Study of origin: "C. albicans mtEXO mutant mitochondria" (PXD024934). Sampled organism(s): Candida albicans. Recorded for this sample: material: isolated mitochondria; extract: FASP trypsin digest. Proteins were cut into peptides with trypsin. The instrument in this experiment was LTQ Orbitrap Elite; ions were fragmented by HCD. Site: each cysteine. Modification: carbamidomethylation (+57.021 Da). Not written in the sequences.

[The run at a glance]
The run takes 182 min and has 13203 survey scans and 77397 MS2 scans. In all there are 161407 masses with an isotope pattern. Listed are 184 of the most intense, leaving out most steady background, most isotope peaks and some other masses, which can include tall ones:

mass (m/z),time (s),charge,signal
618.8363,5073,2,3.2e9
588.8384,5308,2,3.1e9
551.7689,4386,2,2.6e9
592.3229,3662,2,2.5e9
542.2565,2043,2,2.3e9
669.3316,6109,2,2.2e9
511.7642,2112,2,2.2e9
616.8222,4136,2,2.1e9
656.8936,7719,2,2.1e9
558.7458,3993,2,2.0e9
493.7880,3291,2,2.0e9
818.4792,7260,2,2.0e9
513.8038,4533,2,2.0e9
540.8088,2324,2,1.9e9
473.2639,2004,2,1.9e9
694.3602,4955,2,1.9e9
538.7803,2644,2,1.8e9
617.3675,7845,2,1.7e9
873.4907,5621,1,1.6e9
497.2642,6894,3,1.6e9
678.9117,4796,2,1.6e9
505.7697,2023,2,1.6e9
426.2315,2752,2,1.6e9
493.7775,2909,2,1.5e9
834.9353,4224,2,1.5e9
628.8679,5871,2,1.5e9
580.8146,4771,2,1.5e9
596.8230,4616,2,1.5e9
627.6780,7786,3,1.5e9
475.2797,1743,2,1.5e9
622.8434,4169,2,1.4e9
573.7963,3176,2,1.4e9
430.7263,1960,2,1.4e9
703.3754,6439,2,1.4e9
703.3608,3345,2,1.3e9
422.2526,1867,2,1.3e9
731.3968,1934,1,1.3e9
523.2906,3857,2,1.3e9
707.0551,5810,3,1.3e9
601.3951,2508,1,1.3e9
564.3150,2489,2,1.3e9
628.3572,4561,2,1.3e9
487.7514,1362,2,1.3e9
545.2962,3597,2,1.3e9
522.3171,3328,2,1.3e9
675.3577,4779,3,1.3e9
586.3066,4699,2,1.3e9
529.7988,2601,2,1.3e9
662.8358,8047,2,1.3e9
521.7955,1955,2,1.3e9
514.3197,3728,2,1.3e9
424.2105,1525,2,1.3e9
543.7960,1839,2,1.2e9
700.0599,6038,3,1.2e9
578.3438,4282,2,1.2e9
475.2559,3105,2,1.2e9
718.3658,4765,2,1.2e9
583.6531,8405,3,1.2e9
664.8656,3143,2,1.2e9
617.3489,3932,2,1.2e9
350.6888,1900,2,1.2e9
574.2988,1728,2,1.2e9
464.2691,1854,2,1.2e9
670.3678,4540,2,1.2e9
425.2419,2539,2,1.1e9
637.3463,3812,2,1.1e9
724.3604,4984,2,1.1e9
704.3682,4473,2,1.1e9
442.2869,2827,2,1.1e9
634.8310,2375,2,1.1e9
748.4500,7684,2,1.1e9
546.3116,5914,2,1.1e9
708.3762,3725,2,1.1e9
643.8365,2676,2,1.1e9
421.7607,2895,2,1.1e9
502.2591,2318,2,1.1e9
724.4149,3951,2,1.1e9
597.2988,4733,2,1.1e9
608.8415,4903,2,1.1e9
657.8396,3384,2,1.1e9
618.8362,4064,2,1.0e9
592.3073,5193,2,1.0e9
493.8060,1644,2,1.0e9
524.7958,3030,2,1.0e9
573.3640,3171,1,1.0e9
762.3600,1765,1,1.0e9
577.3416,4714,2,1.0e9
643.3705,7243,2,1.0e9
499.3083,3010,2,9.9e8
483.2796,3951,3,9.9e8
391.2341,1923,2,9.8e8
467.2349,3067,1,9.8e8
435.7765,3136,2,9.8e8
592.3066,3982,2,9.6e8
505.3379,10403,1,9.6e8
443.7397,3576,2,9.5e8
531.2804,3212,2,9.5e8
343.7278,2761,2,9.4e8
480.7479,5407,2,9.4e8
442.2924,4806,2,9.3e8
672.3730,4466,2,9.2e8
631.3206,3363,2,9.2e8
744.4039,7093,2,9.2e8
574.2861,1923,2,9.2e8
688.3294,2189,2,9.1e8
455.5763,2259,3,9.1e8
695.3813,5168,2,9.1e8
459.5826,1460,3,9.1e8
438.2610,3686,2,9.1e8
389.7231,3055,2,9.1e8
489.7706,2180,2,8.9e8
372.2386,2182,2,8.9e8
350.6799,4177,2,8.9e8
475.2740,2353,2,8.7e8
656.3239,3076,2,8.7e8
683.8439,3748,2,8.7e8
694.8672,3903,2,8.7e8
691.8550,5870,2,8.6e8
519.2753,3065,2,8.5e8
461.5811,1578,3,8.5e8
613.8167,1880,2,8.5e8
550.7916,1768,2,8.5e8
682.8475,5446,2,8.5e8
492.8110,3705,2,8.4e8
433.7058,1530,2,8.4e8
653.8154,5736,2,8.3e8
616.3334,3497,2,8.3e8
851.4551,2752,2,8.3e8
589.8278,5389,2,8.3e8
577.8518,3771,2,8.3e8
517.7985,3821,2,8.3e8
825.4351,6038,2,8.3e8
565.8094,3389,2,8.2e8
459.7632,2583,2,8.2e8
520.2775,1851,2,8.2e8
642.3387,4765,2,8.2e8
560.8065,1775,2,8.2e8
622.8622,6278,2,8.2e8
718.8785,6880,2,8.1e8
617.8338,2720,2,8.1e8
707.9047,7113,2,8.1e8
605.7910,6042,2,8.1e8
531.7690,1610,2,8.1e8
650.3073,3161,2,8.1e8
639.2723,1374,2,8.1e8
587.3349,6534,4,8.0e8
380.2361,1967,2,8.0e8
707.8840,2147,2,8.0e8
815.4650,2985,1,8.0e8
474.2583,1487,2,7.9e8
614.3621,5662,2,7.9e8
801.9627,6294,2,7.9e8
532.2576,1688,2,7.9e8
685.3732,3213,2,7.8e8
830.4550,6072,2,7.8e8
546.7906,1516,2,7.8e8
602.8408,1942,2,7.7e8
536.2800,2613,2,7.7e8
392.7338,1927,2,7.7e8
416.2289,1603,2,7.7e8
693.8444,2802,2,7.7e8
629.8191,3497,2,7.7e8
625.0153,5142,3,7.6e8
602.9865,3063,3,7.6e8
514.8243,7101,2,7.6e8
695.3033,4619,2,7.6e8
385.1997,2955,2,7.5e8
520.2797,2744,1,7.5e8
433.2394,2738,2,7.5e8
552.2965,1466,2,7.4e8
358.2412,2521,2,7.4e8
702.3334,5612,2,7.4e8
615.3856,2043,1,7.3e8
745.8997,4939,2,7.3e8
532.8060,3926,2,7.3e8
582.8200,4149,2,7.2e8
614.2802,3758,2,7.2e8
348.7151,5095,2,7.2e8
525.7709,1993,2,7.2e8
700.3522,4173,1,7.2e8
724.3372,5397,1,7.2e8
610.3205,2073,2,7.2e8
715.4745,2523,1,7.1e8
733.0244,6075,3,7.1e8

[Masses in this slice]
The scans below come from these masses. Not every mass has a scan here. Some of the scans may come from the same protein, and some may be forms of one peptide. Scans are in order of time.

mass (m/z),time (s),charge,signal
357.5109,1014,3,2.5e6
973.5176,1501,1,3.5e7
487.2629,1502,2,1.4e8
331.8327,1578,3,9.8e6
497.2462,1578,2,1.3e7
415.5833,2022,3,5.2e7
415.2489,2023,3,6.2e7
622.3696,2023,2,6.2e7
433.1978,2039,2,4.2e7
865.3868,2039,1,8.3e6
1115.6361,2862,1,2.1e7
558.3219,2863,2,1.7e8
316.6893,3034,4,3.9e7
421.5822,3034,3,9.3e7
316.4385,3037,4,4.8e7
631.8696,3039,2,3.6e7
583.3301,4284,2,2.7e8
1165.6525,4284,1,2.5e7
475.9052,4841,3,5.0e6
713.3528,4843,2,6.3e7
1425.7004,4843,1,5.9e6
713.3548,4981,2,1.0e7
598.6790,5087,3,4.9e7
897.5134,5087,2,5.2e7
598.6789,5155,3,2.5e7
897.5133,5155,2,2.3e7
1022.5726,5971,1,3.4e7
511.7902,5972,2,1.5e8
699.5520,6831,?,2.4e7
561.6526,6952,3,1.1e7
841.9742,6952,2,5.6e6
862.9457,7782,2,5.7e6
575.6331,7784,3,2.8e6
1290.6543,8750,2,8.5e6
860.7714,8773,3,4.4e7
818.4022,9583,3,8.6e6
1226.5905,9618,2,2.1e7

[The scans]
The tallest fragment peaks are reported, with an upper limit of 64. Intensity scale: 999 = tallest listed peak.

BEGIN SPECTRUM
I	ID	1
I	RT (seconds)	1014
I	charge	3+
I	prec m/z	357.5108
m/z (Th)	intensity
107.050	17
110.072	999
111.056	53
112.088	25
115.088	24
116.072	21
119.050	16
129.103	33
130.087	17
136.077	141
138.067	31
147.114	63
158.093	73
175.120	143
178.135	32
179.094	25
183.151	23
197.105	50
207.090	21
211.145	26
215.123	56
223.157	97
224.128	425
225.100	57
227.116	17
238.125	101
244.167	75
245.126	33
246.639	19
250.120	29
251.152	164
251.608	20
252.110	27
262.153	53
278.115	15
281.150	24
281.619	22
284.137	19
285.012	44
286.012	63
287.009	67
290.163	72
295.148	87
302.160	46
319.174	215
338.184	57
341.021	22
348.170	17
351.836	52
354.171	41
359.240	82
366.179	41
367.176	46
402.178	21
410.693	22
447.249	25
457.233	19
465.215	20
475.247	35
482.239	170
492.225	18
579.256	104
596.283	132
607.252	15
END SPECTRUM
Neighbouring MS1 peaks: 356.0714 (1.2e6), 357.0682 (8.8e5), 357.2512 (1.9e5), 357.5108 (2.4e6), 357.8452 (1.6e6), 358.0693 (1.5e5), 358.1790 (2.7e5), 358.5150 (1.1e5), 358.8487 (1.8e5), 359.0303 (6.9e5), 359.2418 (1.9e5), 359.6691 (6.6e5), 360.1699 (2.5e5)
Rank 1: HLSHNYGSR
Confidence in the match: 99%
Source protein: Glycerol-3-phosphate dehydrogenase (GUT2, A0A1D8PMP1)
Peaks accounted for: 175.120 = y1; 262.153 = y2; 319.174 = y3; 482.239 = y4; 596.283 = y5; 367.176 = y6++; 410.693 = y7++; 251.152 = b2; 338.184 = b3; 475.247 = b4; 238.125 = b4++; 295.148 = b5++; 158.093 = y1-NH3; 245.126 = y2-NH3; 465.215 = y4-NH3; 579.256 = y5-NH3; 402.178 = y7-NH3++; 457.233 = b4-H2O; 223.157 = a2; 447.249 = a4; 351.836 = precursor-NH3+++; 197.105 = int. SH-CO; 207.090 = int. SH-H2O; 225.100 = int. SH; 250.120 = int. NY-CO; 252.110 = int. HN; 278.115 = int. NY; 110.072 = H immonium; 112.088 = R-NH3 immonium; 136.077 = Y immonium

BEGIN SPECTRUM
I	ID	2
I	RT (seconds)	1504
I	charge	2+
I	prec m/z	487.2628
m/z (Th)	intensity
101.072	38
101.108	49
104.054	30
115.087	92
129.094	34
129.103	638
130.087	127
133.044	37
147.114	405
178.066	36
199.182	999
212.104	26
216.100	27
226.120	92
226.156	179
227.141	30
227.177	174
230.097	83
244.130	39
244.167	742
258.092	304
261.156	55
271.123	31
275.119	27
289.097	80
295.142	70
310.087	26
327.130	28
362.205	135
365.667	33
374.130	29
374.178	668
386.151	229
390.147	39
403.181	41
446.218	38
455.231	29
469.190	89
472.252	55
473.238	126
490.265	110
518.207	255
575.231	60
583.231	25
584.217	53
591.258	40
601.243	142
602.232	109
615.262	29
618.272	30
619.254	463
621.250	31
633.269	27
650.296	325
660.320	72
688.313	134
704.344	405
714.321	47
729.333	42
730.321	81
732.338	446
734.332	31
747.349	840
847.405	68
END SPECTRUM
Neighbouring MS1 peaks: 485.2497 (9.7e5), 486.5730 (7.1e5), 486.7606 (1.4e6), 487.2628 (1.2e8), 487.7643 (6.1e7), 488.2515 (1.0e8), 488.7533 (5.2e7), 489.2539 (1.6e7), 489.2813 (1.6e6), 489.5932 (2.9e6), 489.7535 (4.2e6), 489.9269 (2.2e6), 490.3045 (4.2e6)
Rank 1: ILPCQTNK
Confidence in the match: 99%
Source protein: Glycerol-3-phosphate dehydrogenase (GUT2, A0A1D8PMP1)
Peaks accounted for: 147.114 = y1; 261.156 = y2; 362.205 = y3; 490.265 = y4; 650.296 = y5; 747.349 = y6; 374.178 = y6++; 227.177 = b2; 129.103 = y1-H2O; 130.087 = y1-NH3; 244.130 = y2-NH3; 472.252 = y4-H2O; 473.238 = y4-NH3; 633.269 = y5-NH3; 729.333 = y6-H2O; 730.321 = y6-NH3; 365.667 = y6-NH3++; 199.182 = a2; 216.100 = int. TN; 230.097 = int. PC-CO; 258.092 = int. PC; 289.097 = int. CQ; 386.151 = int. PCQ; 390.147 = int. CQT; 601.243 = int. PCQTN; 101.072 = Q immonium; 101.108 = K immonium; 133.044 = C(cam) immonium

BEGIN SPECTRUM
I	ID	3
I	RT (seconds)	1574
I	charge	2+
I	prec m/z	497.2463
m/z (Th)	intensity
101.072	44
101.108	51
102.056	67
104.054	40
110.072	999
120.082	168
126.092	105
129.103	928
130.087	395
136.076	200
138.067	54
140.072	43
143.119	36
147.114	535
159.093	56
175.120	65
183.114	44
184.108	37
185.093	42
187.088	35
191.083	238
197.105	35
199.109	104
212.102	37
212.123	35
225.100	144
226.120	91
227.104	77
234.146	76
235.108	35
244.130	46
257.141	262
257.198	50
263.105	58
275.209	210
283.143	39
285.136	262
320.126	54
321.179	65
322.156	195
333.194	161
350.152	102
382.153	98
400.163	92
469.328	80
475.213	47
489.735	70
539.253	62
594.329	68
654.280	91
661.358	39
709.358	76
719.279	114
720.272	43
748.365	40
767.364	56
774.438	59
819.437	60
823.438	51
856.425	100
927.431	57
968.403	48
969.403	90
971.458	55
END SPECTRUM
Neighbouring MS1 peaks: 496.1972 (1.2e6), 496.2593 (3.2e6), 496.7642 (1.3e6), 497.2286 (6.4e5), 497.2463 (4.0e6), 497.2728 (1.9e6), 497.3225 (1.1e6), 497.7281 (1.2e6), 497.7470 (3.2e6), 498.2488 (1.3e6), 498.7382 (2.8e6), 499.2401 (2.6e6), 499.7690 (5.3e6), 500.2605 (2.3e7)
Rank 1: HFDFGDKK
Confidence in the match: 99%
Source protein: Glycerol-3-phosphate dehydrogenase (GUT2, A0A1D8PMP1)
Peaks accounted for: 147.114 = y1; 275.209 = y2; 594.329 = y5; 709.358 = y6; 856.425 = y7; 285.136 = b2; 400.163 = b3; 719.279 = b6; 129.103 = y1-H2O; 130.087 = y1-NH3; 257.198 = y2-H2O; 382.153 = b3-H2O; 257.141 = a2; 235.108 = int. FD-CO; 244.130 = int. DK; 263.105 = int. FD; 320.126 = int. DFG; 101.108 = K immonium; 110.072 = H immonium; 120.082 = F immonium

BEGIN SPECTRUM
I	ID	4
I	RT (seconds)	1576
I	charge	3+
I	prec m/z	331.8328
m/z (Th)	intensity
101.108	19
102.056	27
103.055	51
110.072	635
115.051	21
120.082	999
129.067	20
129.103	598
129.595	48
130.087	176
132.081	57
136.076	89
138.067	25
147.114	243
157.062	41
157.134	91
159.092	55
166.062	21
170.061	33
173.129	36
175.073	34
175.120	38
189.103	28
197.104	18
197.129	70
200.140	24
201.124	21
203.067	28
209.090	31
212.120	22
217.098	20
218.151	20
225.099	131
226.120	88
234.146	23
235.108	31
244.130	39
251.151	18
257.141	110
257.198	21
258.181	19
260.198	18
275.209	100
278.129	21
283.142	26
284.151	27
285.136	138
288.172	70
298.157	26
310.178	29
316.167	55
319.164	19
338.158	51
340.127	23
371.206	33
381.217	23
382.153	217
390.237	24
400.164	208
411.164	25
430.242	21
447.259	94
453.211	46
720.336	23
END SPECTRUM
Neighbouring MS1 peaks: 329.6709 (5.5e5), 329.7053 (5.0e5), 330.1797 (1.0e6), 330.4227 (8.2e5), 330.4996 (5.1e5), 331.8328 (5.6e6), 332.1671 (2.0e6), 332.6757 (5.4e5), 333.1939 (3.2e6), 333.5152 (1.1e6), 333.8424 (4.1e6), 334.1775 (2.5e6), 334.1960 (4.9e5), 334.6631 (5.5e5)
The same neutral mass as scan 3, in a different charge state and at about the same time. Shared peaks include that scan's b2, b3, y1 and y2.
Rank 1: HFDFGDKK
Confidence in the match: 99%
Source protein: Glycerol-3-phosphate dehydrogenase (GUT2, A0A1D8PMP1)
Peaks accounted for: 147.114 = y1; 275.209 = y2; 390.237 = y3; 447.259 = y4; 285.136 = b2; 400.164 = b3; 129.103 = y1-H2O; 130.087 = y1-NH3; 257.198 = y2-H2O; 258.181 = y2-NH3; 129.595 = y2-NH3++; 382.153 = b3-H2O; 257.141 = a2; 244.130 = int. DK; 101.108 = K immonium; 110.072 = H immonium; 120.082 = F immonium

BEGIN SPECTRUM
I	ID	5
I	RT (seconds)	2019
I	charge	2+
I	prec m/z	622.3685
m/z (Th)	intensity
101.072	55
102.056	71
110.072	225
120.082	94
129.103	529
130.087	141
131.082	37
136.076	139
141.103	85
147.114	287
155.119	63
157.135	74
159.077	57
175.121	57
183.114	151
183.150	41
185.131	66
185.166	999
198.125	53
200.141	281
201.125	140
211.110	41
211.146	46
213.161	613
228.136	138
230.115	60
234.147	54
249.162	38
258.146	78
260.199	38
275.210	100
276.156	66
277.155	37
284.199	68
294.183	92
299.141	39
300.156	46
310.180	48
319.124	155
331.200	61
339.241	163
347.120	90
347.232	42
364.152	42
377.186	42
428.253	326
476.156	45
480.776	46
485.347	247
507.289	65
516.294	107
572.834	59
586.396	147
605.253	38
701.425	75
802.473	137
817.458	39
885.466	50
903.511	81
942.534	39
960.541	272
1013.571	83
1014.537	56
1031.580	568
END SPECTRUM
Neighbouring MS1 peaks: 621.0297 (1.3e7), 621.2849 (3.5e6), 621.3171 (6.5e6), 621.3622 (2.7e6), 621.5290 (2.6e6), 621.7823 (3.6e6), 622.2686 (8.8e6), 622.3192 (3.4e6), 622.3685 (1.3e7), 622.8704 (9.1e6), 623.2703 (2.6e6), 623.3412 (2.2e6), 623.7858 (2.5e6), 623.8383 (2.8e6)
Rank 1: VLAGTTDTPLKK
Confidence in the match: 99%
Source protein: Glycerol-3-phosphate dehydrogenase (GUT2, A0A1D8PMP1)
Peaks accounted for: 147.114 = y1; 275.210 = y2; 485.347 = y4; 586.396 = y5; 701.425 = y6; 802.473 = y7; 960.541 = y9; 480.776 = y9++; 1031.580 = y10; 516.294 = y10++; 572.834 = y11++; 213.161 = b2; 284.199 = b3; 129.103 = y1-H2O; 130.087 = y1-NH3; 942.534 = y9-H2O; 1013.571 = y10-H2O; 507.289 = y10-H2O++; 185.166 = a2; 131.082 = int. GT-CO; 157.135 = int. LA-CO; 159.077 = int. GT; 183.150 = int. PL-CO; 185.131 = int. LA; 211.146 = int. PL; 230.115 = int. AGT; 339.241 = int. PLK

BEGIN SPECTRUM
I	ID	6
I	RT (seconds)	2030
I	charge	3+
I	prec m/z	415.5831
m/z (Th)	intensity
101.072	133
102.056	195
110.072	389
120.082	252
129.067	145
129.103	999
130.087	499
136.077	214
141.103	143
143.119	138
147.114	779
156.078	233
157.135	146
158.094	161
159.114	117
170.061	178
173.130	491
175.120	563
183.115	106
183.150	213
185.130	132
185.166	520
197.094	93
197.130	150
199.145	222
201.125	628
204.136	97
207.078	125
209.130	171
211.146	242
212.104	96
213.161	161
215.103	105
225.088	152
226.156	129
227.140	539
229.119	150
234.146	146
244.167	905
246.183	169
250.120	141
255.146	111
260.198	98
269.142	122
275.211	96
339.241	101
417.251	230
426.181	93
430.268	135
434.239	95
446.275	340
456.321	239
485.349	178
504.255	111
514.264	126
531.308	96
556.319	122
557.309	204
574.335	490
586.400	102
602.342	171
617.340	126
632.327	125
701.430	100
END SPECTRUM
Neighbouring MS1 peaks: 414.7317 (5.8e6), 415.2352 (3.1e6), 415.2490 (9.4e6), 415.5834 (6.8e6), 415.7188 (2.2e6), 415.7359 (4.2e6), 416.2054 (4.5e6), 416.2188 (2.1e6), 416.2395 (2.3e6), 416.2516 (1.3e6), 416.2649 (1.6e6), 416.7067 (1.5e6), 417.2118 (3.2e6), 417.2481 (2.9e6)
Rank 1: VLAGTTDTPLKK picked at isotope +1
Confidence in the match: 99%
Source protein: Glycerol-3-phosphate dehydrogenase (GUT2, A0A1D8PMP1)
Peaks accounted for: 147.114 = y1; 275.211 = y2; 485.349 = y4; 586.400 = y5; 701.430 = y6; 213.161 = b2; 129.103 = y1-H2O; 130.087 = y1-NH3; 185.166 = a2

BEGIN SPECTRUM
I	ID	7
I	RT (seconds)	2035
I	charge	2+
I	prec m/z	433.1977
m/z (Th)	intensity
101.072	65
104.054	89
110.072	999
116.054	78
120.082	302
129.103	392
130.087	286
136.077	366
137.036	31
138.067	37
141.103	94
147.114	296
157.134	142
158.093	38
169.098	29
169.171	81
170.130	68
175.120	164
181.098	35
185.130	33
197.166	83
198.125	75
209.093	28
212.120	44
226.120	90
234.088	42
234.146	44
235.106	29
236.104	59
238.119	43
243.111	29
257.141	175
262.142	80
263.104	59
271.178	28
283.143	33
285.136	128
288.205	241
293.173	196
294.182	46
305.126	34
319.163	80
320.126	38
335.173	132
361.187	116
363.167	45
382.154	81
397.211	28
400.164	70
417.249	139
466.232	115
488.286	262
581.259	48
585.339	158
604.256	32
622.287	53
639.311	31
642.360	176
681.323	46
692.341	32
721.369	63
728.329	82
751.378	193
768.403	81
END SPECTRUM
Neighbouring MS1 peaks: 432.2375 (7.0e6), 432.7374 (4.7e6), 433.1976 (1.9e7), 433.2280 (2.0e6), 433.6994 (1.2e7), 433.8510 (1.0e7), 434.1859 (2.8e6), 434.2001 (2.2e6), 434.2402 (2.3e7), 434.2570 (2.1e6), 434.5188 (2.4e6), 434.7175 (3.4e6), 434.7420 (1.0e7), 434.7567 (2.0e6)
Compared with scan 4, the neutral mass is about 128.10 Da lighter. The peaks in common include that scan's b2, b3 and y1. Moved by the same mass: scan 4's y3 to 262.142 (y2 here), y4 to 319.163 (y3 here).
Rank 1: HFDFGDK
Confidence in the match: 99%
Source protein: Glycerol-3-phosphate dehydrogenase (GUT2, A0A1D8PMP1)
Peaks accounted for: 147.114 = y1; 262.142 = y2; 319.163 = y3; 466.232 = y4; 581.259 = y5; 728.329 = y6; 285.136 = b2; 400.164 = b3; 604.256 = b5; 129.103 = y1-H2O; 130.087 = y1-NH3; 382.154 = b3-H2O; 257.141 = a2; 320.126 = int. DFG; 110.072 = H immonium; 120.082 = F immonium

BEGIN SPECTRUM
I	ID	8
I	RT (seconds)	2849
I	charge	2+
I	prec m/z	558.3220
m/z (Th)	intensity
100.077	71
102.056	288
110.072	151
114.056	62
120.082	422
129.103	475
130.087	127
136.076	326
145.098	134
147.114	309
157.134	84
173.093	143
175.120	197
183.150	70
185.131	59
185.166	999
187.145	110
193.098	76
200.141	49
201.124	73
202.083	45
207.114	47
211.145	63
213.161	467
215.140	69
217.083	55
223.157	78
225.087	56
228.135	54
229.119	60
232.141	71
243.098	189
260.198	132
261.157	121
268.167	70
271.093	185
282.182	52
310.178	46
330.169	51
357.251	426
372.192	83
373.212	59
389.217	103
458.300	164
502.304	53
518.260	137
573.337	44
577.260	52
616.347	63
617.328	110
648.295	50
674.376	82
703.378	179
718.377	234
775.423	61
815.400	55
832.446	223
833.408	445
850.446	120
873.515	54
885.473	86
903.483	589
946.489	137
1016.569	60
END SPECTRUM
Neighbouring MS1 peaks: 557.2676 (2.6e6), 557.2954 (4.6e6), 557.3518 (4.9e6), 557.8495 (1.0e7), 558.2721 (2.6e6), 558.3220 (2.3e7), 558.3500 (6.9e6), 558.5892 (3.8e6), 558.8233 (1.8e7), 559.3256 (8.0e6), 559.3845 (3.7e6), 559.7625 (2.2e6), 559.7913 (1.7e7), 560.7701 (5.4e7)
Against scan 5, the neutral mass is about 128.09 Da lighter. The peaks in common include that scan's b2 and y1. Shifted by that mass: that scan's y4 to 357.251 (y3 here), y5 to 458.300 (y4 here), y7 to 674.376 (y6 here), y9 to 832.446 (y8 here), y10 to 903.483 (y9 here).
Rank 1: VLAGTTDTPLK
Confidence in the match: 99%
Source protein: Glycerol-3-phosphate dehydrogenase (GUT2, A0A1D8PMP1)
Peaks accounted for: 147.114 = y1; 260.198 = y2; 357.251 = y3; 458.300 = y4; 674.376 = y6; 775.423 = y7; 832.446 = y8; 903.483 = y9; 1016.569 = y10; 213.161 = b2; 129.103 = y1-H2O; 130.087 = y1-NH3; 885.473 = y9-H2O; 185.166 = a2

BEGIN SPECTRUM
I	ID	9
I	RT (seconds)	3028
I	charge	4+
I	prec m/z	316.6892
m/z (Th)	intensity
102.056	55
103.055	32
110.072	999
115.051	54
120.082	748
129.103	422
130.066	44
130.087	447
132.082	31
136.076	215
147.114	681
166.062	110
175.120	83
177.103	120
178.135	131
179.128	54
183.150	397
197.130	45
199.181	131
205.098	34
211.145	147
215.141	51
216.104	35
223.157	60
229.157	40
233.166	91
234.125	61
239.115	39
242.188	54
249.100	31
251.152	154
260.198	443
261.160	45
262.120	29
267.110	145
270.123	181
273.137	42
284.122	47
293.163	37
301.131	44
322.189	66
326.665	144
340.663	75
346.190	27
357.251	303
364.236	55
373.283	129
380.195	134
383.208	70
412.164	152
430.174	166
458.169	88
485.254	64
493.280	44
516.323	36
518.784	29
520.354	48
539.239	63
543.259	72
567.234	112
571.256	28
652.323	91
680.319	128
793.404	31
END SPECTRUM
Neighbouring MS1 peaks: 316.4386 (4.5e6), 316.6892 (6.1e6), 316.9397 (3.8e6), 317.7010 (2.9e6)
Rank 1: LIHEYHIPLK picked at isotope +1
Confidence in the match: 99%
Source protein: Glycerol-3-phosphate dehydrogenase (GUT2, A0A1D8PMP1)
Peaks accounted for: 147.114 = y1; 260.198 = y2; 357.251 = y3; 179.128 = y3++; 518.784 = y8++; 346.190 = y8+++; 364.236 = b3; 493.280 = b4; 793.404 = b6; 129.103 = y1-H2O; 130.087 = y1-NH3; 242.188 = y2-H2O; 199.181 = a2; 380.195 = int. IHE; 412.164 = int. HEY-H2O; 430.174 = int. HEY; 543.259 = int. IHEY; 567.234 = int. HEYH; 102.056 = E immonium; 110.072 = H immonium; 136.076 = Y immonium

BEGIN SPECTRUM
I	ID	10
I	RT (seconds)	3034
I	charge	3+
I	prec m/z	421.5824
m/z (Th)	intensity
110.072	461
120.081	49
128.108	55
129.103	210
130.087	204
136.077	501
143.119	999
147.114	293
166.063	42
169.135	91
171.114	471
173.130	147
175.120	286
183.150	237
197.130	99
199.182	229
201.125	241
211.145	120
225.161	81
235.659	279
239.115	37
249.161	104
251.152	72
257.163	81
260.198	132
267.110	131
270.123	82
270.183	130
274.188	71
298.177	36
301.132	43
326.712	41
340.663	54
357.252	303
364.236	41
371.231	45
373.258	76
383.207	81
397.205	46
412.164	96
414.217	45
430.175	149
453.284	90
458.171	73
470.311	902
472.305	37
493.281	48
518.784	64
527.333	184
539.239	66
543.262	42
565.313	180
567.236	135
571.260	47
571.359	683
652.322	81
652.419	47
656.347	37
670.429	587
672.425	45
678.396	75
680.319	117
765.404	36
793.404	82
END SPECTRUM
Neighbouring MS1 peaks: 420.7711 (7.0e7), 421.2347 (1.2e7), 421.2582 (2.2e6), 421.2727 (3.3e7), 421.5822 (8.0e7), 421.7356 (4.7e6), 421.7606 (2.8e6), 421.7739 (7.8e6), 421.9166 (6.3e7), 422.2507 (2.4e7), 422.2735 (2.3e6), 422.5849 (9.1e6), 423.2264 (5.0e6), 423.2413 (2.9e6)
Rank 1: LIHEYHIPLK
Confidence in the match: 99%
Source protein: Glycerol-3-phosphate dehydrogenase (GUT2, A0A1D8PMP1)
Peaks accounted for: 147.114 = y1; 260.198 = y2; 357.252 = y3; 518.784 = y8++; 364.236 = b3; 493.281 = b4; 656.347 = b5; 793.404 = b6; 397.205 = b6++; 129.103 = y1-H2O; 130.087 = y1-NH3; 199.182 = a2; 765.404 = a6; 412.164 = int. HEY-H2O; 414.217 = int. YHI; 430.175 = int. HEY; 543.262 = int. IHEY; 567.236 = int. HEYH; 110.072 = H immonium; 136.077 = Y immonium

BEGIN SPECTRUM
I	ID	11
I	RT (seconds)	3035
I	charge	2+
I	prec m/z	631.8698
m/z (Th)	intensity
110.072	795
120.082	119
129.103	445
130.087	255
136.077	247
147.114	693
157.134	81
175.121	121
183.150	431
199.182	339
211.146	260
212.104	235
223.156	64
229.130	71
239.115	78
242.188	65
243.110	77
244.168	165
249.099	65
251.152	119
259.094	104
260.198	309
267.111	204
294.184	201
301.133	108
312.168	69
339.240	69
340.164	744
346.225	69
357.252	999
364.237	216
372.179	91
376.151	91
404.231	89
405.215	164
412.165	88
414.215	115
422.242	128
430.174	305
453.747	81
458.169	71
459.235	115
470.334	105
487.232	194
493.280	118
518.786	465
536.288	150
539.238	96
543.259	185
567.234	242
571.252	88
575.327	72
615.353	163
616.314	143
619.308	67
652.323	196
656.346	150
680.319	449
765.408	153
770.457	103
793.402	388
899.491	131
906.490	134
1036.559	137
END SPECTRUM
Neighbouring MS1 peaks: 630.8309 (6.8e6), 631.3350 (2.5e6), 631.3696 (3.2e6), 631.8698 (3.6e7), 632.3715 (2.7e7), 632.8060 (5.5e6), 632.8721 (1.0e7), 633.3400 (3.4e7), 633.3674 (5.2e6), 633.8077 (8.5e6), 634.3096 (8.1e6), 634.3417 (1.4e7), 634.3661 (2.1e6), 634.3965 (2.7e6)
The same neutral mass as scan 10, in a different charge state and at about the same time. Shared peaks include that scan's b3, b4, b5, b6, y1, y2, y3 and y8++.
Rank 1: LIHEYHIPLK
Confidence in the match: 99%
Source protein: Glycerol-3-phosphate dehydrogenase (GUT2, A0A1D8PMP1)
Peaks accounted for: 147.114 = y1; 260.198 = y2; 357.252 = y3; 470.334 = y4; 770.457 = y6; 1036.559 = y8; 518.786 = y8++; 575.327 = y9++; 364.237 = b3; 493.280 = b4; 656.346 = b5; 793.402 = b6; 906.490 = b7; 453.747 = b7++; 129.103 = y1-H2O; 130.087 = y1-NH3; 242.188 = y2-H2O; 339.240 = y3-H2O; 346.225 = b3-H2O; 199.182 = a2; 765.408 = a6; 183.150 = int. IP-CO; 211.146 = int. IP; 223.156 = int. IH-CO; 239.115 = int. HE-CO; 249.099 = int. HE-H2O; 251.152 = int. IH; 267.111 = int. HE; 301.133 = int. YH; 412.165 = int. HEY-H2O; 414.215 = int. YHI; 430.174 = int. HEY; 543.259 = int. IHEY; 567.234 = int. HEYH; 110.072 = H immonium; 136.077 = Y immonium

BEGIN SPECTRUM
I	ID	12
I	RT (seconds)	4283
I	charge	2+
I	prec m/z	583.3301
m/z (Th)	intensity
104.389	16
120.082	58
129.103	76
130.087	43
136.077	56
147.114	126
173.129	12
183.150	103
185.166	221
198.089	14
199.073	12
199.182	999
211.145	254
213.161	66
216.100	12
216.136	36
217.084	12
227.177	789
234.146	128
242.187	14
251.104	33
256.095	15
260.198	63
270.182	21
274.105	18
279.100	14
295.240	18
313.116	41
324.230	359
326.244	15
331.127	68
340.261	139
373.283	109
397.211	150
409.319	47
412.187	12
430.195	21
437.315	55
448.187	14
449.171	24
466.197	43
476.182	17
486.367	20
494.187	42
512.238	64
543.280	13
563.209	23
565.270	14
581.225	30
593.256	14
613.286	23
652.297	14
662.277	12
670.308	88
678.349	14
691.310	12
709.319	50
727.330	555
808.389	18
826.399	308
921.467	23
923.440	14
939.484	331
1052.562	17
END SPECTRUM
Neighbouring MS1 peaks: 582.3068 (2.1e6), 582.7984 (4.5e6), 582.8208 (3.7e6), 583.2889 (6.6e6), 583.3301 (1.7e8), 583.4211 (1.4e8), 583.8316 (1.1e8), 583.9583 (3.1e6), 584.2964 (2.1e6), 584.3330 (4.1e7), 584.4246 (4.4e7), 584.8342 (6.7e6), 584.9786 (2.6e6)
Rank 1: LILVGGTDYSK
Confidence in the match: 99%
Source protein: Glycerol-3-phosphate dehydrogenase (GUT2, A0A1D8PMP1)
Peaks accounted for: 147.114 = y1; 234.146 = y2; 397.211 = y3; 512.238 = y4; 613.286 = y5; 670.308 = y6; 727.330 = y7; 826.399 = y8; 939.484 = y9; 1052.562 = y10; 227.177 = b2; 340.261 = b3; 129.103 = y1-H2O; 130.087 = y1-NH3; 216.136 = y2-H2O; 652.297 = y6-H2O; 709.319 = y7-H2O; 808.389 = y8-H2O; 921.467 = y9-H2O; 199.182 = a2; 185.166 = int. LV-CO; 198.089 = int. GGT-H2O; 199.073 = int. TD-H2O; 213.161 = int. LV; 216.100 = int. GGT; 217.084 = int. TD; 251.104 = int. YS; 256.095 = int. GTD-H2O; 270.182 = int. LVG; 274.105 = int. GTD; 279.100 = int. DY; 326.244 = int. ILV; 331.127 = int. GGTD; 136.077 = Y immonium

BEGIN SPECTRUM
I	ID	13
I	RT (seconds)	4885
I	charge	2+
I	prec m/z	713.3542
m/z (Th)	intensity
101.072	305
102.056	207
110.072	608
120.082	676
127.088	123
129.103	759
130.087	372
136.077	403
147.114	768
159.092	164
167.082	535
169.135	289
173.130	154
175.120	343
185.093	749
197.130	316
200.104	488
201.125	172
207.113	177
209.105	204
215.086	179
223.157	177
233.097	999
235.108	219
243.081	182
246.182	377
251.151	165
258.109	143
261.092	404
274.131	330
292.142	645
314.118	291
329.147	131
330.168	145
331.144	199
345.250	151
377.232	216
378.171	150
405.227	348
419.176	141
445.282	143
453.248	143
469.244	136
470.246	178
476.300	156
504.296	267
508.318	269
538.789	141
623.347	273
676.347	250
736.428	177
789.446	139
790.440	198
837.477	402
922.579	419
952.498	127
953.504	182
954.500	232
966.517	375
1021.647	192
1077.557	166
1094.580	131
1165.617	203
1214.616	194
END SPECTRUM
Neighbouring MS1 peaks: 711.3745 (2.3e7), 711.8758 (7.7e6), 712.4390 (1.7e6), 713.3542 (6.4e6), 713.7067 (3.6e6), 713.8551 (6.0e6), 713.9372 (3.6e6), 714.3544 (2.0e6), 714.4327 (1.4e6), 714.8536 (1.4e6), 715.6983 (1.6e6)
Rank 1: EMAQETIDYVVK
Confidence in the match: 99%
Source protein: Glycerol-3-phosphate dehydrogenase (GUT2, A0A1D8PMP1)
Peaks accounted for: 147.114 = y1; 246.182 = y2; 345.250 = y3; 508.318 = y4; 623.347 = y5; 736.428 = y6; 837.477 = y7; 966.517 = y8; 1094.580 = y9; 1165.617 = y10; 261.092 = b2; 129.103 = y1-H2O; 130.087 = y1-NH3; 1077.557 = y9-NH3; 538.789 = y9-H2O++; 243.081 = b2-H2O; 314.118 = b3-H2O; 102.056 = a1; 233.097 = a2; 329.147 = int. AQE; 330.168 = int. TID; 331.144 = int. MAQ; 378.171 = int. DYV; 101.072 = Q immonium; 136.077 = Y immonium
Probably mixed in: GPHIVPLPVANAIK [z=2] - 292.142 = b3; 405.227 = b4; 445.282 = y4; 504.296 = b5; 922.579 = y9; 1021.647 = y10

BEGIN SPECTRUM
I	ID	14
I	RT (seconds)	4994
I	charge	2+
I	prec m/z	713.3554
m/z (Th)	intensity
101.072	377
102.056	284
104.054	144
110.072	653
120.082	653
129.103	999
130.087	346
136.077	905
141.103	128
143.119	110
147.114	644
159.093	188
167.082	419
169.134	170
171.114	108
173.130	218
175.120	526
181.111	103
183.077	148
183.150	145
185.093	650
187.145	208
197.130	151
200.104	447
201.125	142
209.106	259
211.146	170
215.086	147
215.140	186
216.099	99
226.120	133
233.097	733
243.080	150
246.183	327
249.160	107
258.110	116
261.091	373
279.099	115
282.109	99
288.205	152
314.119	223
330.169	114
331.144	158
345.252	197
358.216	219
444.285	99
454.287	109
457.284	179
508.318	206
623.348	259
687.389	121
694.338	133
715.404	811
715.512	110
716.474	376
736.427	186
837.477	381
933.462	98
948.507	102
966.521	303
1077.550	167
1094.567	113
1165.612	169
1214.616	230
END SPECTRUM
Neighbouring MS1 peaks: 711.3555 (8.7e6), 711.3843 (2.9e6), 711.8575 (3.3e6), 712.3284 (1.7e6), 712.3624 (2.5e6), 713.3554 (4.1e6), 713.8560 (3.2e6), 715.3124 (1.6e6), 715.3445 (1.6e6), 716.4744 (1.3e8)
The same precursor as scan 13, but 2 min later. Shared peaks include that scan's y3, y4, y5, y6, y7, y8, y9 and y10.
Rank 1: EMAQETIDYVVK
Confidence in the match: 99%
Source protein: Glycerol-3-phosphate dehydrogenase (GUT2, A0A1D8PMP1)
Peaks accounted for: 147.114 = y1; 246.183 = y2; 345.252 = y3; 508.318 = y4; 623.348 = y5; 736.427 = y6; 837.477 = y7; 966.521 = y8; 1094.567 = y9; 1165.612 = y10; 261.091 = b2; 129.103 = y1-H2O; 130.087 = y1-NH3; 948.507 = y8-H2O; 1077.550 = y9-NH3; 243.080 = b2-H2O; 314.119 = b3-H2O; 102.056 = a1; 233.097 = a2; 330.169 = int. TID; 331.144 = int. MAQ; 101.072 = Q immonium; 104.054 = M immonium; 136.077 = Y immonium

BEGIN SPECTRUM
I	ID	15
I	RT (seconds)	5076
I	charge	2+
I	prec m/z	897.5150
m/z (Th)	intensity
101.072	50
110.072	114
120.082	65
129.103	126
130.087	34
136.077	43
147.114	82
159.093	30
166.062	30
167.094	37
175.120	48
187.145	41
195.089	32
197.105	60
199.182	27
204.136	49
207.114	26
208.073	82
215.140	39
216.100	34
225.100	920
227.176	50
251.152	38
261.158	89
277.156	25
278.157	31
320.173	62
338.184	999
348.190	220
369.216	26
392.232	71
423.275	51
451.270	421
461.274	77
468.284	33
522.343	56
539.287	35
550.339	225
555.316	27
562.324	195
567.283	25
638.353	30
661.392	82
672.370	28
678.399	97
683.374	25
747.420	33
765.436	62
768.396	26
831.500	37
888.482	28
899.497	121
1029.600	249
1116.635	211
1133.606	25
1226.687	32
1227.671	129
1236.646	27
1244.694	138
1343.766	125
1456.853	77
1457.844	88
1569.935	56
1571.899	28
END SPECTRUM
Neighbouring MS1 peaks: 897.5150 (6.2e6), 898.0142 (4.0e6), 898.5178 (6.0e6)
Rank 1: SHLLVQSPTGLVTISGGK
Confidence in the match: 99%
Source protein: Glycerol-3-phosphate dehydrogenase (GUT2, A0A1D8PMP1)
Peaks accounted for: 147.114 = y1; 204.136 = y2; 261.158 = y3; 348.190 = y4; 461.274 = y5; 562.324 = y6; 661.392 = y7; 831.500 = y9; 1029.600 = y11; 1116.635 = y12; 1244.694 = y13; 1343.766 = y14; 1456.853 = y15; 1569.935 = y16; 225.100 = b2; 338.184 = b3; 451.270 = b4; 550.339 = b5; 678.399 = b6; 765.436 = b7; 129.103 = y1-H2O; 130.087 = y1-NH3; 1226.687 = y13-H2O; 1227.671 = y13-NH3; 320.173 = b3-H2O; 747.420 = b7-H2O; 197.105 = a2; 423.275 = a4; 522.343 = a5; 187.145 = int. TI-CO; 199.182 = int. LL-CO; 215.140 = int. TI; 216.100 = int. QS; 227.176 = int. LL; 251.152 = int. HL; 369.216 = int. PTGL; 468.284 = int. PTGLV; 101.072 = Q immonium; 110.072 = H immonium; 1457.844 = y15 isotope

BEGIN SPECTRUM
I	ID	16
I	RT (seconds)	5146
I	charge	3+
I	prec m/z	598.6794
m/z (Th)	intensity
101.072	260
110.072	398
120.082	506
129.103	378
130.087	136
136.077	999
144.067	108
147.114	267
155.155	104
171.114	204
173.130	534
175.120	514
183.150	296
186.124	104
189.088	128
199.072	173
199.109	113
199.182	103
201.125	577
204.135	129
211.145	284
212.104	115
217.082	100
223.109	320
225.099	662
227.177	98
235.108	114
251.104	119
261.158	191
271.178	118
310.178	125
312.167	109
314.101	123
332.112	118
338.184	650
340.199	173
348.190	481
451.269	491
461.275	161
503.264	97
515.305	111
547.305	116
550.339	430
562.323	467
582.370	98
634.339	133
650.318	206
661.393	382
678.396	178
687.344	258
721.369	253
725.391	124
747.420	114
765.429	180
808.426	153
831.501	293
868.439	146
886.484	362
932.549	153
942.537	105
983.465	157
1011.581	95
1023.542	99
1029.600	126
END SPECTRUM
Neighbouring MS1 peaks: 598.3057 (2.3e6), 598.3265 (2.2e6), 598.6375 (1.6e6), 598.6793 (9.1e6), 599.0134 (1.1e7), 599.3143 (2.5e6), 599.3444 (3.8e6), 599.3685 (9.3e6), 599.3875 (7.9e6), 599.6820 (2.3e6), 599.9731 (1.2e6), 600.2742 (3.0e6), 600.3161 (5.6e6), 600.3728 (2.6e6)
Same neutral mass as scan 15, in a different charge state. Recurring here: scan 15's y2, y3, y4, y5, y6, y7, y9 and y11.
Rank 1: SHLLVQSPTGLVTISGGK
Confidence in the match: 99%
Source protein: Glycerol-3-phosphate dehydrogenase (GUT2, A0A1D8PMP1)
Peaks accounted for: 147.114 = y1; 204.135 = y2; 261.158 = y3; 348.190 = y4; 461.275 = y5; 562.323 = y6; 661.393 = y7; 831.501 = y9; 932.549 = y10; 1029.600 = y11; 515.305 = y11++; 225.099 = b2; 338.184 = b3; 451.269 = b4; 550.339 = b5; 678.396 = b6; 765.429 = b7; 129.103 = y1-H2O; 130.087 = y1-NH3; 186.124 = y2-H2O; 1011.581 = y11-H2O; 747.420 = b7-H2O; 101.072 = Q immonium; 110.072 = H immonium

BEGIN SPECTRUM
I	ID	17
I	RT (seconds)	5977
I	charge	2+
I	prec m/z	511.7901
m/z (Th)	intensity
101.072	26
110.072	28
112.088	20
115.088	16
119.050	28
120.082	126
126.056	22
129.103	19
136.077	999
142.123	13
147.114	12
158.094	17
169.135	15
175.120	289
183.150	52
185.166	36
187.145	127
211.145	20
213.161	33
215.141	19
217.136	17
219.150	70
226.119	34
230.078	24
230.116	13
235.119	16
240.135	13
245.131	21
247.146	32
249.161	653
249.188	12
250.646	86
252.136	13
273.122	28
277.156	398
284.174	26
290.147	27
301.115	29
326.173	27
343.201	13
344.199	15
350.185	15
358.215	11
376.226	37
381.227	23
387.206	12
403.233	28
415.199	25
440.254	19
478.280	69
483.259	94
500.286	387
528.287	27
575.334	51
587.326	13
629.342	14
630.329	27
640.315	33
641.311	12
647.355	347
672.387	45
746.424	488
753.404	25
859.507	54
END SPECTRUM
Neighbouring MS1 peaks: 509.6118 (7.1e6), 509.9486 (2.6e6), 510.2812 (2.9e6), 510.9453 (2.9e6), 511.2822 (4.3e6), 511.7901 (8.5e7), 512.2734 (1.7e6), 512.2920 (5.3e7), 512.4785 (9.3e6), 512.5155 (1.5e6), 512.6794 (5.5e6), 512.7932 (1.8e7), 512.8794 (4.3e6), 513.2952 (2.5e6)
Rank 1: YLVFPIDR
Confidence in the match: 99%
Source protein: Glycerol-3-phosphate dehydrogenase (GUT2, A0A1D8PMP1)
Peaks accounted for: 175.120 = y1; 290.147 = y2; 403.233 = y3; 500.286 = y4; 250.646 = y4++; 647.355 = y5; 746.424 = y6; 859.507 = y7; 277.156 = b2; 376.226 = b3; 158.094 = y1-NH3; 273.122 = y2-NH3; 483.259 = y4-NH3; 629.342 = y5-H2O; 630.329 = y5-NH3; 358.215 = b3-H2O; 249.161 = a2; 183.150 = int. PI-CO; 185.166 = int. LV-CO; 211.145 = int. PI; 213.161 = int. LV; 217.136 = int. FP-CO; 219.150 = int. VF-CO; 245.131 = int. FP; 247.146 = int. VF; 326.173 = int. PID; 344.199 = int. VFP; 112.088 = R-NH3 immonium; 120.082 = F immonium; 136.077 = Y immonium

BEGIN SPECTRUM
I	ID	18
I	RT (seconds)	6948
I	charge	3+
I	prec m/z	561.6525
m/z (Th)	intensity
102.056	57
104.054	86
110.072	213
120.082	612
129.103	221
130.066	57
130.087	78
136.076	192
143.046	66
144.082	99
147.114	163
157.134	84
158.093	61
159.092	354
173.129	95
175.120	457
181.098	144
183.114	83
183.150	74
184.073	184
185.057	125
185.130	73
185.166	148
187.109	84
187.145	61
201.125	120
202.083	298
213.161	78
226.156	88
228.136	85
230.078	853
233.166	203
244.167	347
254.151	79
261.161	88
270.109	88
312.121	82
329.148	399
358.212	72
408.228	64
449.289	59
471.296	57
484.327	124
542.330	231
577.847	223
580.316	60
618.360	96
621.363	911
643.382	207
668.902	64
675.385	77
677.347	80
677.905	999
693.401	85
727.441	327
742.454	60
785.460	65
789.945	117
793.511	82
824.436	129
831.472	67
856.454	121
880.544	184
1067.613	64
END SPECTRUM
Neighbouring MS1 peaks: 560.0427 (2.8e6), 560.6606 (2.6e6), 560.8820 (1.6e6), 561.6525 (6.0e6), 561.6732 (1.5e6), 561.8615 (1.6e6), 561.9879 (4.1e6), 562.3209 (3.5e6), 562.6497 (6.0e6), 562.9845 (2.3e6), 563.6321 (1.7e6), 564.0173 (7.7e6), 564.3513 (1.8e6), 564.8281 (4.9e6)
Rank 1: NDVLSAWSGIRPLVR
Confidence in the match: 99%
Source protein: Glycerol-3-phosphate dehydrogenase (GUT2, A0A1D8PMP1)
Peaks accounted for: 175.120 = y1; 484.327 = y4; 449.289 = y8++; 542.330 = y9++; 577.847 = y10++; 621.363 = y11++; 677.905 = y12++; 727.441 = y13++; 230.078 = b2; 329.148 = b3; 158.093 = y1-NH3; 793.511 = y7-NH3; 880.544 = y8-NH3; 668.902 = y12-H2O++; 312.121 = b3-NH3; 202.083 = a2; 173.129 = int. LS-CO; 183.114 = int. LS-H2O; 185.166 = int. VL-CO; 201.125 = int. LS; 213.161 = int. VL; 159.092 = W immonium
Probably mixed in: LLHESLMLVTALNPK [z=3] - 147.114 = y1; 244.167 = y2; 358.212 = y3; 471.296 = y4; 580.316 = b5; 643.382 = y6; 693.401 = b6; 742.454 = y7; 824.436 = b7

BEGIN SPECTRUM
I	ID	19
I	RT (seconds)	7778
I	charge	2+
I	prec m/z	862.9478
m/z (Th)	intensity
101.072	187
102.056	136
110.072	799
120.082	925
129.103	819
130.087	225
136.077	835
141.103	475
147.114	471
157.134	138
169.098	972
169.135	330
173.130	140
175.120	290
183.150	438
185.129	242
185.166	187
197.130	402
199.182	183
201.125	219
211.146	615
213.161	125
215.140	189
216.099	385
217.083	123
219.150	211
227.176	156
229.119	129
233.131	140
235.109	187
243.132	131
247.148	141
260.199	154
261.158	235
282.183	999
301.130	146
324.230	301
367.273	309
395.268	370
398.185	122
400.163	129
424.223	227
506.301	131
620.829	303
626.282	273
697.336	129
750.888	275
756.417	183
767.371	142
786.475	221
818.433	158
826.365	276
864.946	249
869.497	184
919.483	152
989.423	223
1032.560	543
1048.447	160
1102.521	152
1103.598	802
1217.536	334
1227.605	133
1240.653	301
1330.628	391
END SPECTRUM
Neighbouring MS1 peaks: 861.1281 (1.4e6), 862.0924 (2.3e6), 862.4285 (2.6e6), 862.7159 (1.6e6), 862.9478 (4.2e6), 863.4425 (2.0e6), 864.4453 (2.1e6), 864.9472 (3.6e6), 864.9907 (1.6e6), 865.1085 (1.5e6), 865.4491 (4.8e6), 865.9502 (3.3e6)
Rank 1: APLILDLYAESDYNK
Confidence in the match: 99%
Source protein: Glycerol-3-phosphate dehydrogenase (GUT2, A0A1D8PMP1)
Peaks accounted for: 147.114 = y1; 261.158 = y2; 424.223 = y3; 626.282 = y5; 826.365 = y7; 989.423 = y8; 1102.521 = y9; 1217.536 = y10; 1330.628 = y11; 169.098 = b2; 282.183 = b3; 395.268 = b4; 129.103 = y1-H2O; 130.087 = y1-NH3; 141.103 = a2; 367.273 = a4; 324.230 = int. PLI; 102.056 = E immonium; 136.077 = Y immonium

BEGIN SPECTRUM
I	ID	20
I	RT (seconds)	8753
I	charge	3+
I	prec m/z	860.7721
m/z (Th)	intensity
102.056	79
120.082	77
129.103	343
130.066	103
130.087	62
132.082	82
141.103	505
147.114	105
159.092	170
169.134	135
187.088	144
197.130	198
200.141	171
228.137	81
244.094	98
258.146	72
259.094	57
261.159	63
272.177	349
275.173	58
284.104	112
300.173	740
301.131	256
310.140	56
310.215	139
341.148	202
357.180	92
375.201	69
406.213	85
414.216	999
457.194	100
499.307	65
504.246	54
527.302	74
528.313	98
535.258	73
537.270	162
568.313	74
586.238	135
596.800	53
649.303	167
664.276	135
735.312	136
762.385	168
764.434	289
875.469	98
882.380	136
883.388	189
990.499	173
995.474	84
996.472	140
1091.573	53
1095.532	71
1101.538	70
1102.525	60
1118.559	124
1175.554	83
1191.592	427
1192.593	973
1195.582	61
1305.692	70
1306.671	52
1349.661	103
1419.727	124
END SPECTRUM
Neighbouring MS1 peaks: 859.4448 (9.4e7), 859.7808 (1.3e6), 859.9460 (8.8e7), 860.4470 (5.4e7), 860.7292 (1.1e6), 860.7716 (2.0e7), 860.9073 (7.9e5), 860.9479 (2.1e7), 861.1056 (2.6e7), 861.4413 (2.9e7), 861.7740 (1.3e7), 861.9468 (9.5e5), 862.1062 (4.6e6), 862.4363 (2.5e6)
Rank 1: KVPENPVPTEEEIQDILNEMQK
Confidence in the match: 99%
Source protein: Glycerol-3-phosphate dehydrogenase (GUT2, A0A1D8PMP1)
Peaks accounted for: 147.114 = y1; 275.173 = y2; 406.213 = y3; 535.258 = y4; 649.303 = y5; 762.385 = y6; 875.469 = y7; 990.499 = y8; 1118.559 = y9; 568.313 = b5; 764.434 = b7; 1091.573 = b10; 1349.661 = b12; 129.103 = y1-H2O; 130.087 = y1-NH3; 258.146 = y2-NH3; 1101.538 = y9-NH3; 102.056 = E immonium
Probably mixed in: LWNLPVIFACENNK [z=2] - 261.159 = y2; 300.173 = b2; 375.201 = y3; 414.216 = b3; 504.246 = y4; 527.302 = b4; 664.276 = y5; 735.312 = y6; 882.380 = y7; 1191.592 = y10

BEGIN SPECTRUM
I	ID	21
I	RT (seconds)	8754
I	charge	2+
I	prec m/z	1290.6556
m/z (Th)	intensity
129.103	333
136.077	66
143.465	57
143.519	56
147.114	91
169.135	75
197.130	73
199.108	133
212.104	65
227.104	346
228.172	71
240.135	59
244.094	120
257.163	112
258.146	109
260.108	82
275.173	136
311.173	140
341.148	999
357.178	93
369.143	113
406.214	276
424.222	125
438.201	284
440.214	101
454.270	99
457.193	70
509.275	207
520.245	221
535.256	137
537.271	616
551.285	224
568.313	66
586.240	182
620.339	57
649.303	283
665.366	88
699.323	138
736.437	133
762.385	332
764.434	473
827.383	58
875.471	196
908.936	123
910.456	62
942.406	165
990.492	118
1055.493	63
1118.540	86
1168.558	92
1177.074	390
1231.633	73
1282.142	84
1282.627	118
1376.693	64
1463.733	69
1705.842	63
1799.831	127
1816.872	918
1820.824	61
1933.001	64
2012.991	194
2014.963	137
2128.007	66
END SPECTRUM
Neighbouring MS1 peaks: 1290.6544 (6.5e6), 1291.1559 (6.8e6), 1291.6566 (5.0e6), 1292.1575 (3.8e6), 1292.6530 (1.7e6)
The same neutral mass as scan 20, at another charge and at about the same time. Recurring here: scan 20's y1, y2, y3, y4, y5, y6, y7 and y8.
Rank 1: KVPENPVPTEEEIQDILNEMQK
Confidence in the match: 99%
Source protein: Glycerol-3-phosphate dehydrogenase (GUT2, A0A1D8PMP1)
Peaks accounted for: 147.114 = y1; 275.173 = y2; 406.214 = y3; 535.256 = y4; 649.303 = y5; 762.385 = y6; 875.471 = y7; 990.492 = y8; 1231.633 = y10; 1816.872 = y15; 908.936 = y15++; 2012.991 = y17; 1177.074 = y20++; 228.172 = b2; 454.270 = b4; 568.313 = b5; 665.366 = b6; 764.434 = b7; 1705.842 = b15; 129.103 = y1-H2O; 257.163 = y2-H2O; 258.146 = y2-NH3; 1799.831 = y15-NH3; 1168.558 = y20-NH3++; 551.285 = b5-NH3; 736.437 = a7; 1282.142 = precursor-NH3++; 169.135 = int. VP-CO; 197.130 = int. VP; 199.108 = int. PT; 212.104 = int. NP; 227.104 = int. PE; 244.094 = int. EN; 260.108 = int. MQ; 311.173 = int. NPV; 341.148 = int. PEN; 357.178 = int. IQD; 438.201 = int. PENP; 440.214 = int. VPEN; 457.193 = int. PTEE; 537.271 = int. PENPV; 586.240 = int. PTEEE; 699.323 = int. PTEEEI

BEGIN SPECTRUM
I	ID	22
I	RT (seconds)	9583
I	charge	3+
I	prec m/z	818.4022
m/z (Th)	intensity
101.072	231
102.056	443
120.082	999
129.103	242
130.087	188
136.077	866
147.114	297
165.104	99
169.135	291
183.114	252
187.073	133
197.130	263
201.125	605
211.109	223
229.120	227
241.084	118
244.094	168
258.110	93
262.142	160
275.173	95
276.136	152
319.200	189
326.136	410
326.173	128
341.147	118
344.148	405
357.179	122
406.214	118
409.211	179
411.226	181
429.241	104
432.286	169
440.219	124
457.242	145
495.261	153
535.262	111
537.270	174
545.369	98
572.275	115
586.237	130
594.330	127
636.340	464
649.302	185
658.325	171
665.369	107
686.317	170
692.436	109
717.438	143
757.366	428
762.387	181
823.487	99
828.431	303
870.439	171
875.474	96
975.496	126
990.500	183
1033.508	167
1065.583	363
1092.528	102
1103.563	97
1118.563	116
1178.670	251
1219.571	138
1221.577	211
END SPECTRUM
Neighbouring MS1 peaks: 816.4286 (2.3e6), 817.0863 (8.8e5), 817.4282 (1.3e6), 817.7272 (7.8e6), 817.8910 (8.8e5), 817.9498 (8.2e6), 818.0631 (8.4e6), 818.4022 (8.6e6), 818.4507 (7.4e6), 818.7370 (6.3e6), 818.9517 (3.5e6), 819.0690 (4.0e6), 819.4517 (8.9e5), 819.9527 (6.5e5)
Rank 1: VPENPVPTEEEIQDILNEMQK picked at isotope +1
Confidence in the match: 90%
Alternatives: VPENPVPTEEEIQ(deam)DILNEMQK (5%)
Source protein: Glycerol-3-phosphate dehydrogenase (GUT2, A0A1D8PMP1)
Fragments explained for the first candidate: 147.114 = y1; 275.173 = y2; 406.214 = y3; 535.262 = y4; 649.302 = y5; 762.387 = y6; 875.474 = y7; 990.500 = y8; 1118.563 = y9; 197.130 = b2; 326.173 = b3; 440.219 = b4; 537.270 = b5; 636.340 = b6; 1092.528 = b10; 1221.577 = b11; 129.103 = y1-H2O; 130.087 = y1-NH3; 169.135 = a2; 341.147 = int. PEN; 357.179 = int. IQD; 586.237 = int. PTEEE; 101.072 = Q immonium; 102.056 = E immonium

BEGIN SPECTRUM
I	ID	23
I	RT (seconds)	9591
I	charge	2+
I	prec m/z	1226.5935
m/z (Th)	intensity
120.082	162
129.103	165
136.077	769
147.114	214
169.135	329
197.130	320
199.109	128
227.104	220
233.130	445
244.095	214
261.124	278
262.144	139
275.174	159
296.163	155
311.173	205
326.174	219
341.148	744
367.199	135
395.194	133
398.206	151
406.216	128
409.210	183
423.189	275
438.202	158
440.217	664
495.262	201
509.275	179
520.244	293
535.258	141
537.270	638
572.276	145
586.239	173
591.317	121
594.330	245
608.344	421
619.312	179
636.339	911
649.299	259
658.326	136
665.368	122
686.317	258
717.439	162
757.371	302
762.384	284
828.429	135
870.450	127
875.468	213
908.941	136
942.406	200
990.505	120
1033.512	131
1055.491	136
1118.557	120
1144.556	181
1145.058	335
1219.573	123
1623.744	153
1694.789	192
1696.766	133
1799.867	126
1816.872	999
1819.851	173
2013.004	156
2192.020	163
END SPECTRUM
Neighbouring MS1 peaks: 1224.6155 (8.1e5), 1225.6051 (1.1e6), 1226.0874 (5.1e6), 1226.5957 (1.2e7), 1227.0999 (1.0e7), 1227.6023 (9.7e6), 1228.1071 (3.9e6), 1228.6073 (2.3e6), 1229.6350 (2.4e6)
Against scan 20, this peptide measures about 128.12 Da lighter. Recurring here: that scan's y2, y3, y4, y5, y6, y7, y8 and y9.
Rank 1: VPENPVPTEEEIQDILNEMQK
Confidence in the match: 90%
Source protein: Glycerol-3-phosphate dehydrogenase (GUT2, A0A1D8PMP1)
Peaks accounted for: 147.114 = y1; 275.174 = y2; 406.216 = y3; 535.258 = y4; 649.299 = y5; 762.384 = y6; 875.468 = y7; 990.505 = y8; 1118.557 = y9; 1816.872 = y15; 908.941 = y15++; 2013.004 = y17; 197.130 = b2; 326.174 = b3; 440.217 = b4; 537.270 = b5; 636.339 = b6; 129.103 = y1-H2O; 1799.867 = y15-NH3; 423.189 = b4-NH3; 520.244 = b5-NH3; 619.312 = b6-NH3; 169.135 = a2; 509.275 = a5; 608.344 = a6; 199.109 = int. PT; 227.104 = int. PE; 244.095 = int. EN; 311.173 = int. NPV; 341.148 = int. PEN; 438.202 = int. PENP; 586.239 = int. PTEEE

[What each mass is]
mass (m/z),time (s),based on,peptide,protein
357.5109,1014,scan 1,HLSHNYGSR,GUT2
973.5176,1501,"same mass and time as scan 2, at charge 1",ILPCQTNK,GUT2
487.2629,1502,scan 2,ILPCQTNK,GUT2
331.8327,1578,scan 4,HFDFGDKK,GUT2
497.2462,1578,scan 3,HFDFGDKK,GUT2
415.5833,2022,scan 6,VLAGTTDTPLKK picked at isotope +1,GUT2
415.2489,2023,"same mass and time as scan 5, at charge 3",VLAGTTDTPLKK,GUT2
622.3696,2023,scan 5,VLAGTTDTPLKK,GUT2
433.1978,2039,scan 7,HFDFGDK,GUT2
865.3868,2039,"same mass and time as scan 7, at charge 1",HFDFGDK,GUT2
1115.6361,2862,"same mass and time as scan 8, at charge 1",VLAGTTDTPLK,GUT2
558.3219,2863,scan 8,VLAGTTDTPLK,GUT2
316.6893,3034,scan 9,LIHEYHIPLK picked at isotope +1,GUT2
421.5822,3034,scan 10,LIHEYHIPLK,GUT2
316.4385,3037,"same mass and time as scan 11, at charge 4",LIHEYHIPLK,GUT2
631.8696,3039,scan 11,LIHEYHIPLK,GUT2
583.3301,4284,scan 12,LILVGGTDYSK,GUT2
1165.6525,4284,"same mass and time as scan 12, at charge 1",LILVGGTDYSK,GUT2
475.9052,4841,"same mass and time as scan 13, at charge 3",EMAQETIDYVVK,GUT2
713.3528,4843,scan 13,EMAQETIDYVVK,GUT2
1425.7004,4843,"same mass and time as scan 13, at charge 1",EMAQETIDYVVK,GUT2
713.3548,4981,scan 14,EMAQETIDYVVK,GUT2
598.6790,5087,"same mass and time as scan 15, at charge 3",SHLLVQSPTGLVTISGGK,GUT2
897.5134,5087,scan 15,SHLLVQSPTGLVTISGGK,GUT2
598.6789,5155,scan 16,SHLLVQSPTGLVTISGGK,GUT2
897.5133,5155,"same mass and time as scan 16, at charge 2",SHLLVQSPTGLVTISGGK,GUT2
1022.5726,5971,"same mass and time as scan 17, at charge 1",YLVFPIDR,GUT2
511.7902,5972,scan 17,YLVFPIDR,GUT2
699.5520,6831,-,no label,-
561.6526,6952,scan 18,NDVLSAWSGIRPLVR,GUT2
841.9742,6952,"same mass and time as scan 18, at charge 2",NDVLSAWSGIRPLVR,GUT2
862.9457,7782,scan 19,APLILDLYAESDYNK,GUT2
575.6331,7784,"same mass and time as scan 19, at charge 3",APLILDLYAESDYNK,GUT2
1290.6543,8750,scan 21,KVPENPVPTEEEIQDILNEMQK,GUT2
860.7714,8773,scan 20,KVPENPVPTEEEIQDILNEMQK,GUT2
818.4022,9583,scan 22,VPENPVPTEEEIQDILNEMQK picked at isotope +1,GUT2
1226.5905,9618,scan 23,VPENPVPTEEEIQDILNEMQK,GUT2

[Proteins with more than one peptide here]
- Scans 1, 2, 3, 4, 5, 6, 7, 8, 9, 10, 11, 12, 13, 14, 15, 16, 17, 18, 19, 20, 21, 22 and 23: 15 peptides of Glycerol-3-phosphate dehydrogenase (GUT2, A0A1D8PMP1). These scans cover residues 352-407, 428-445, 451-489, 495-504 and 508-531 of its 650 residues.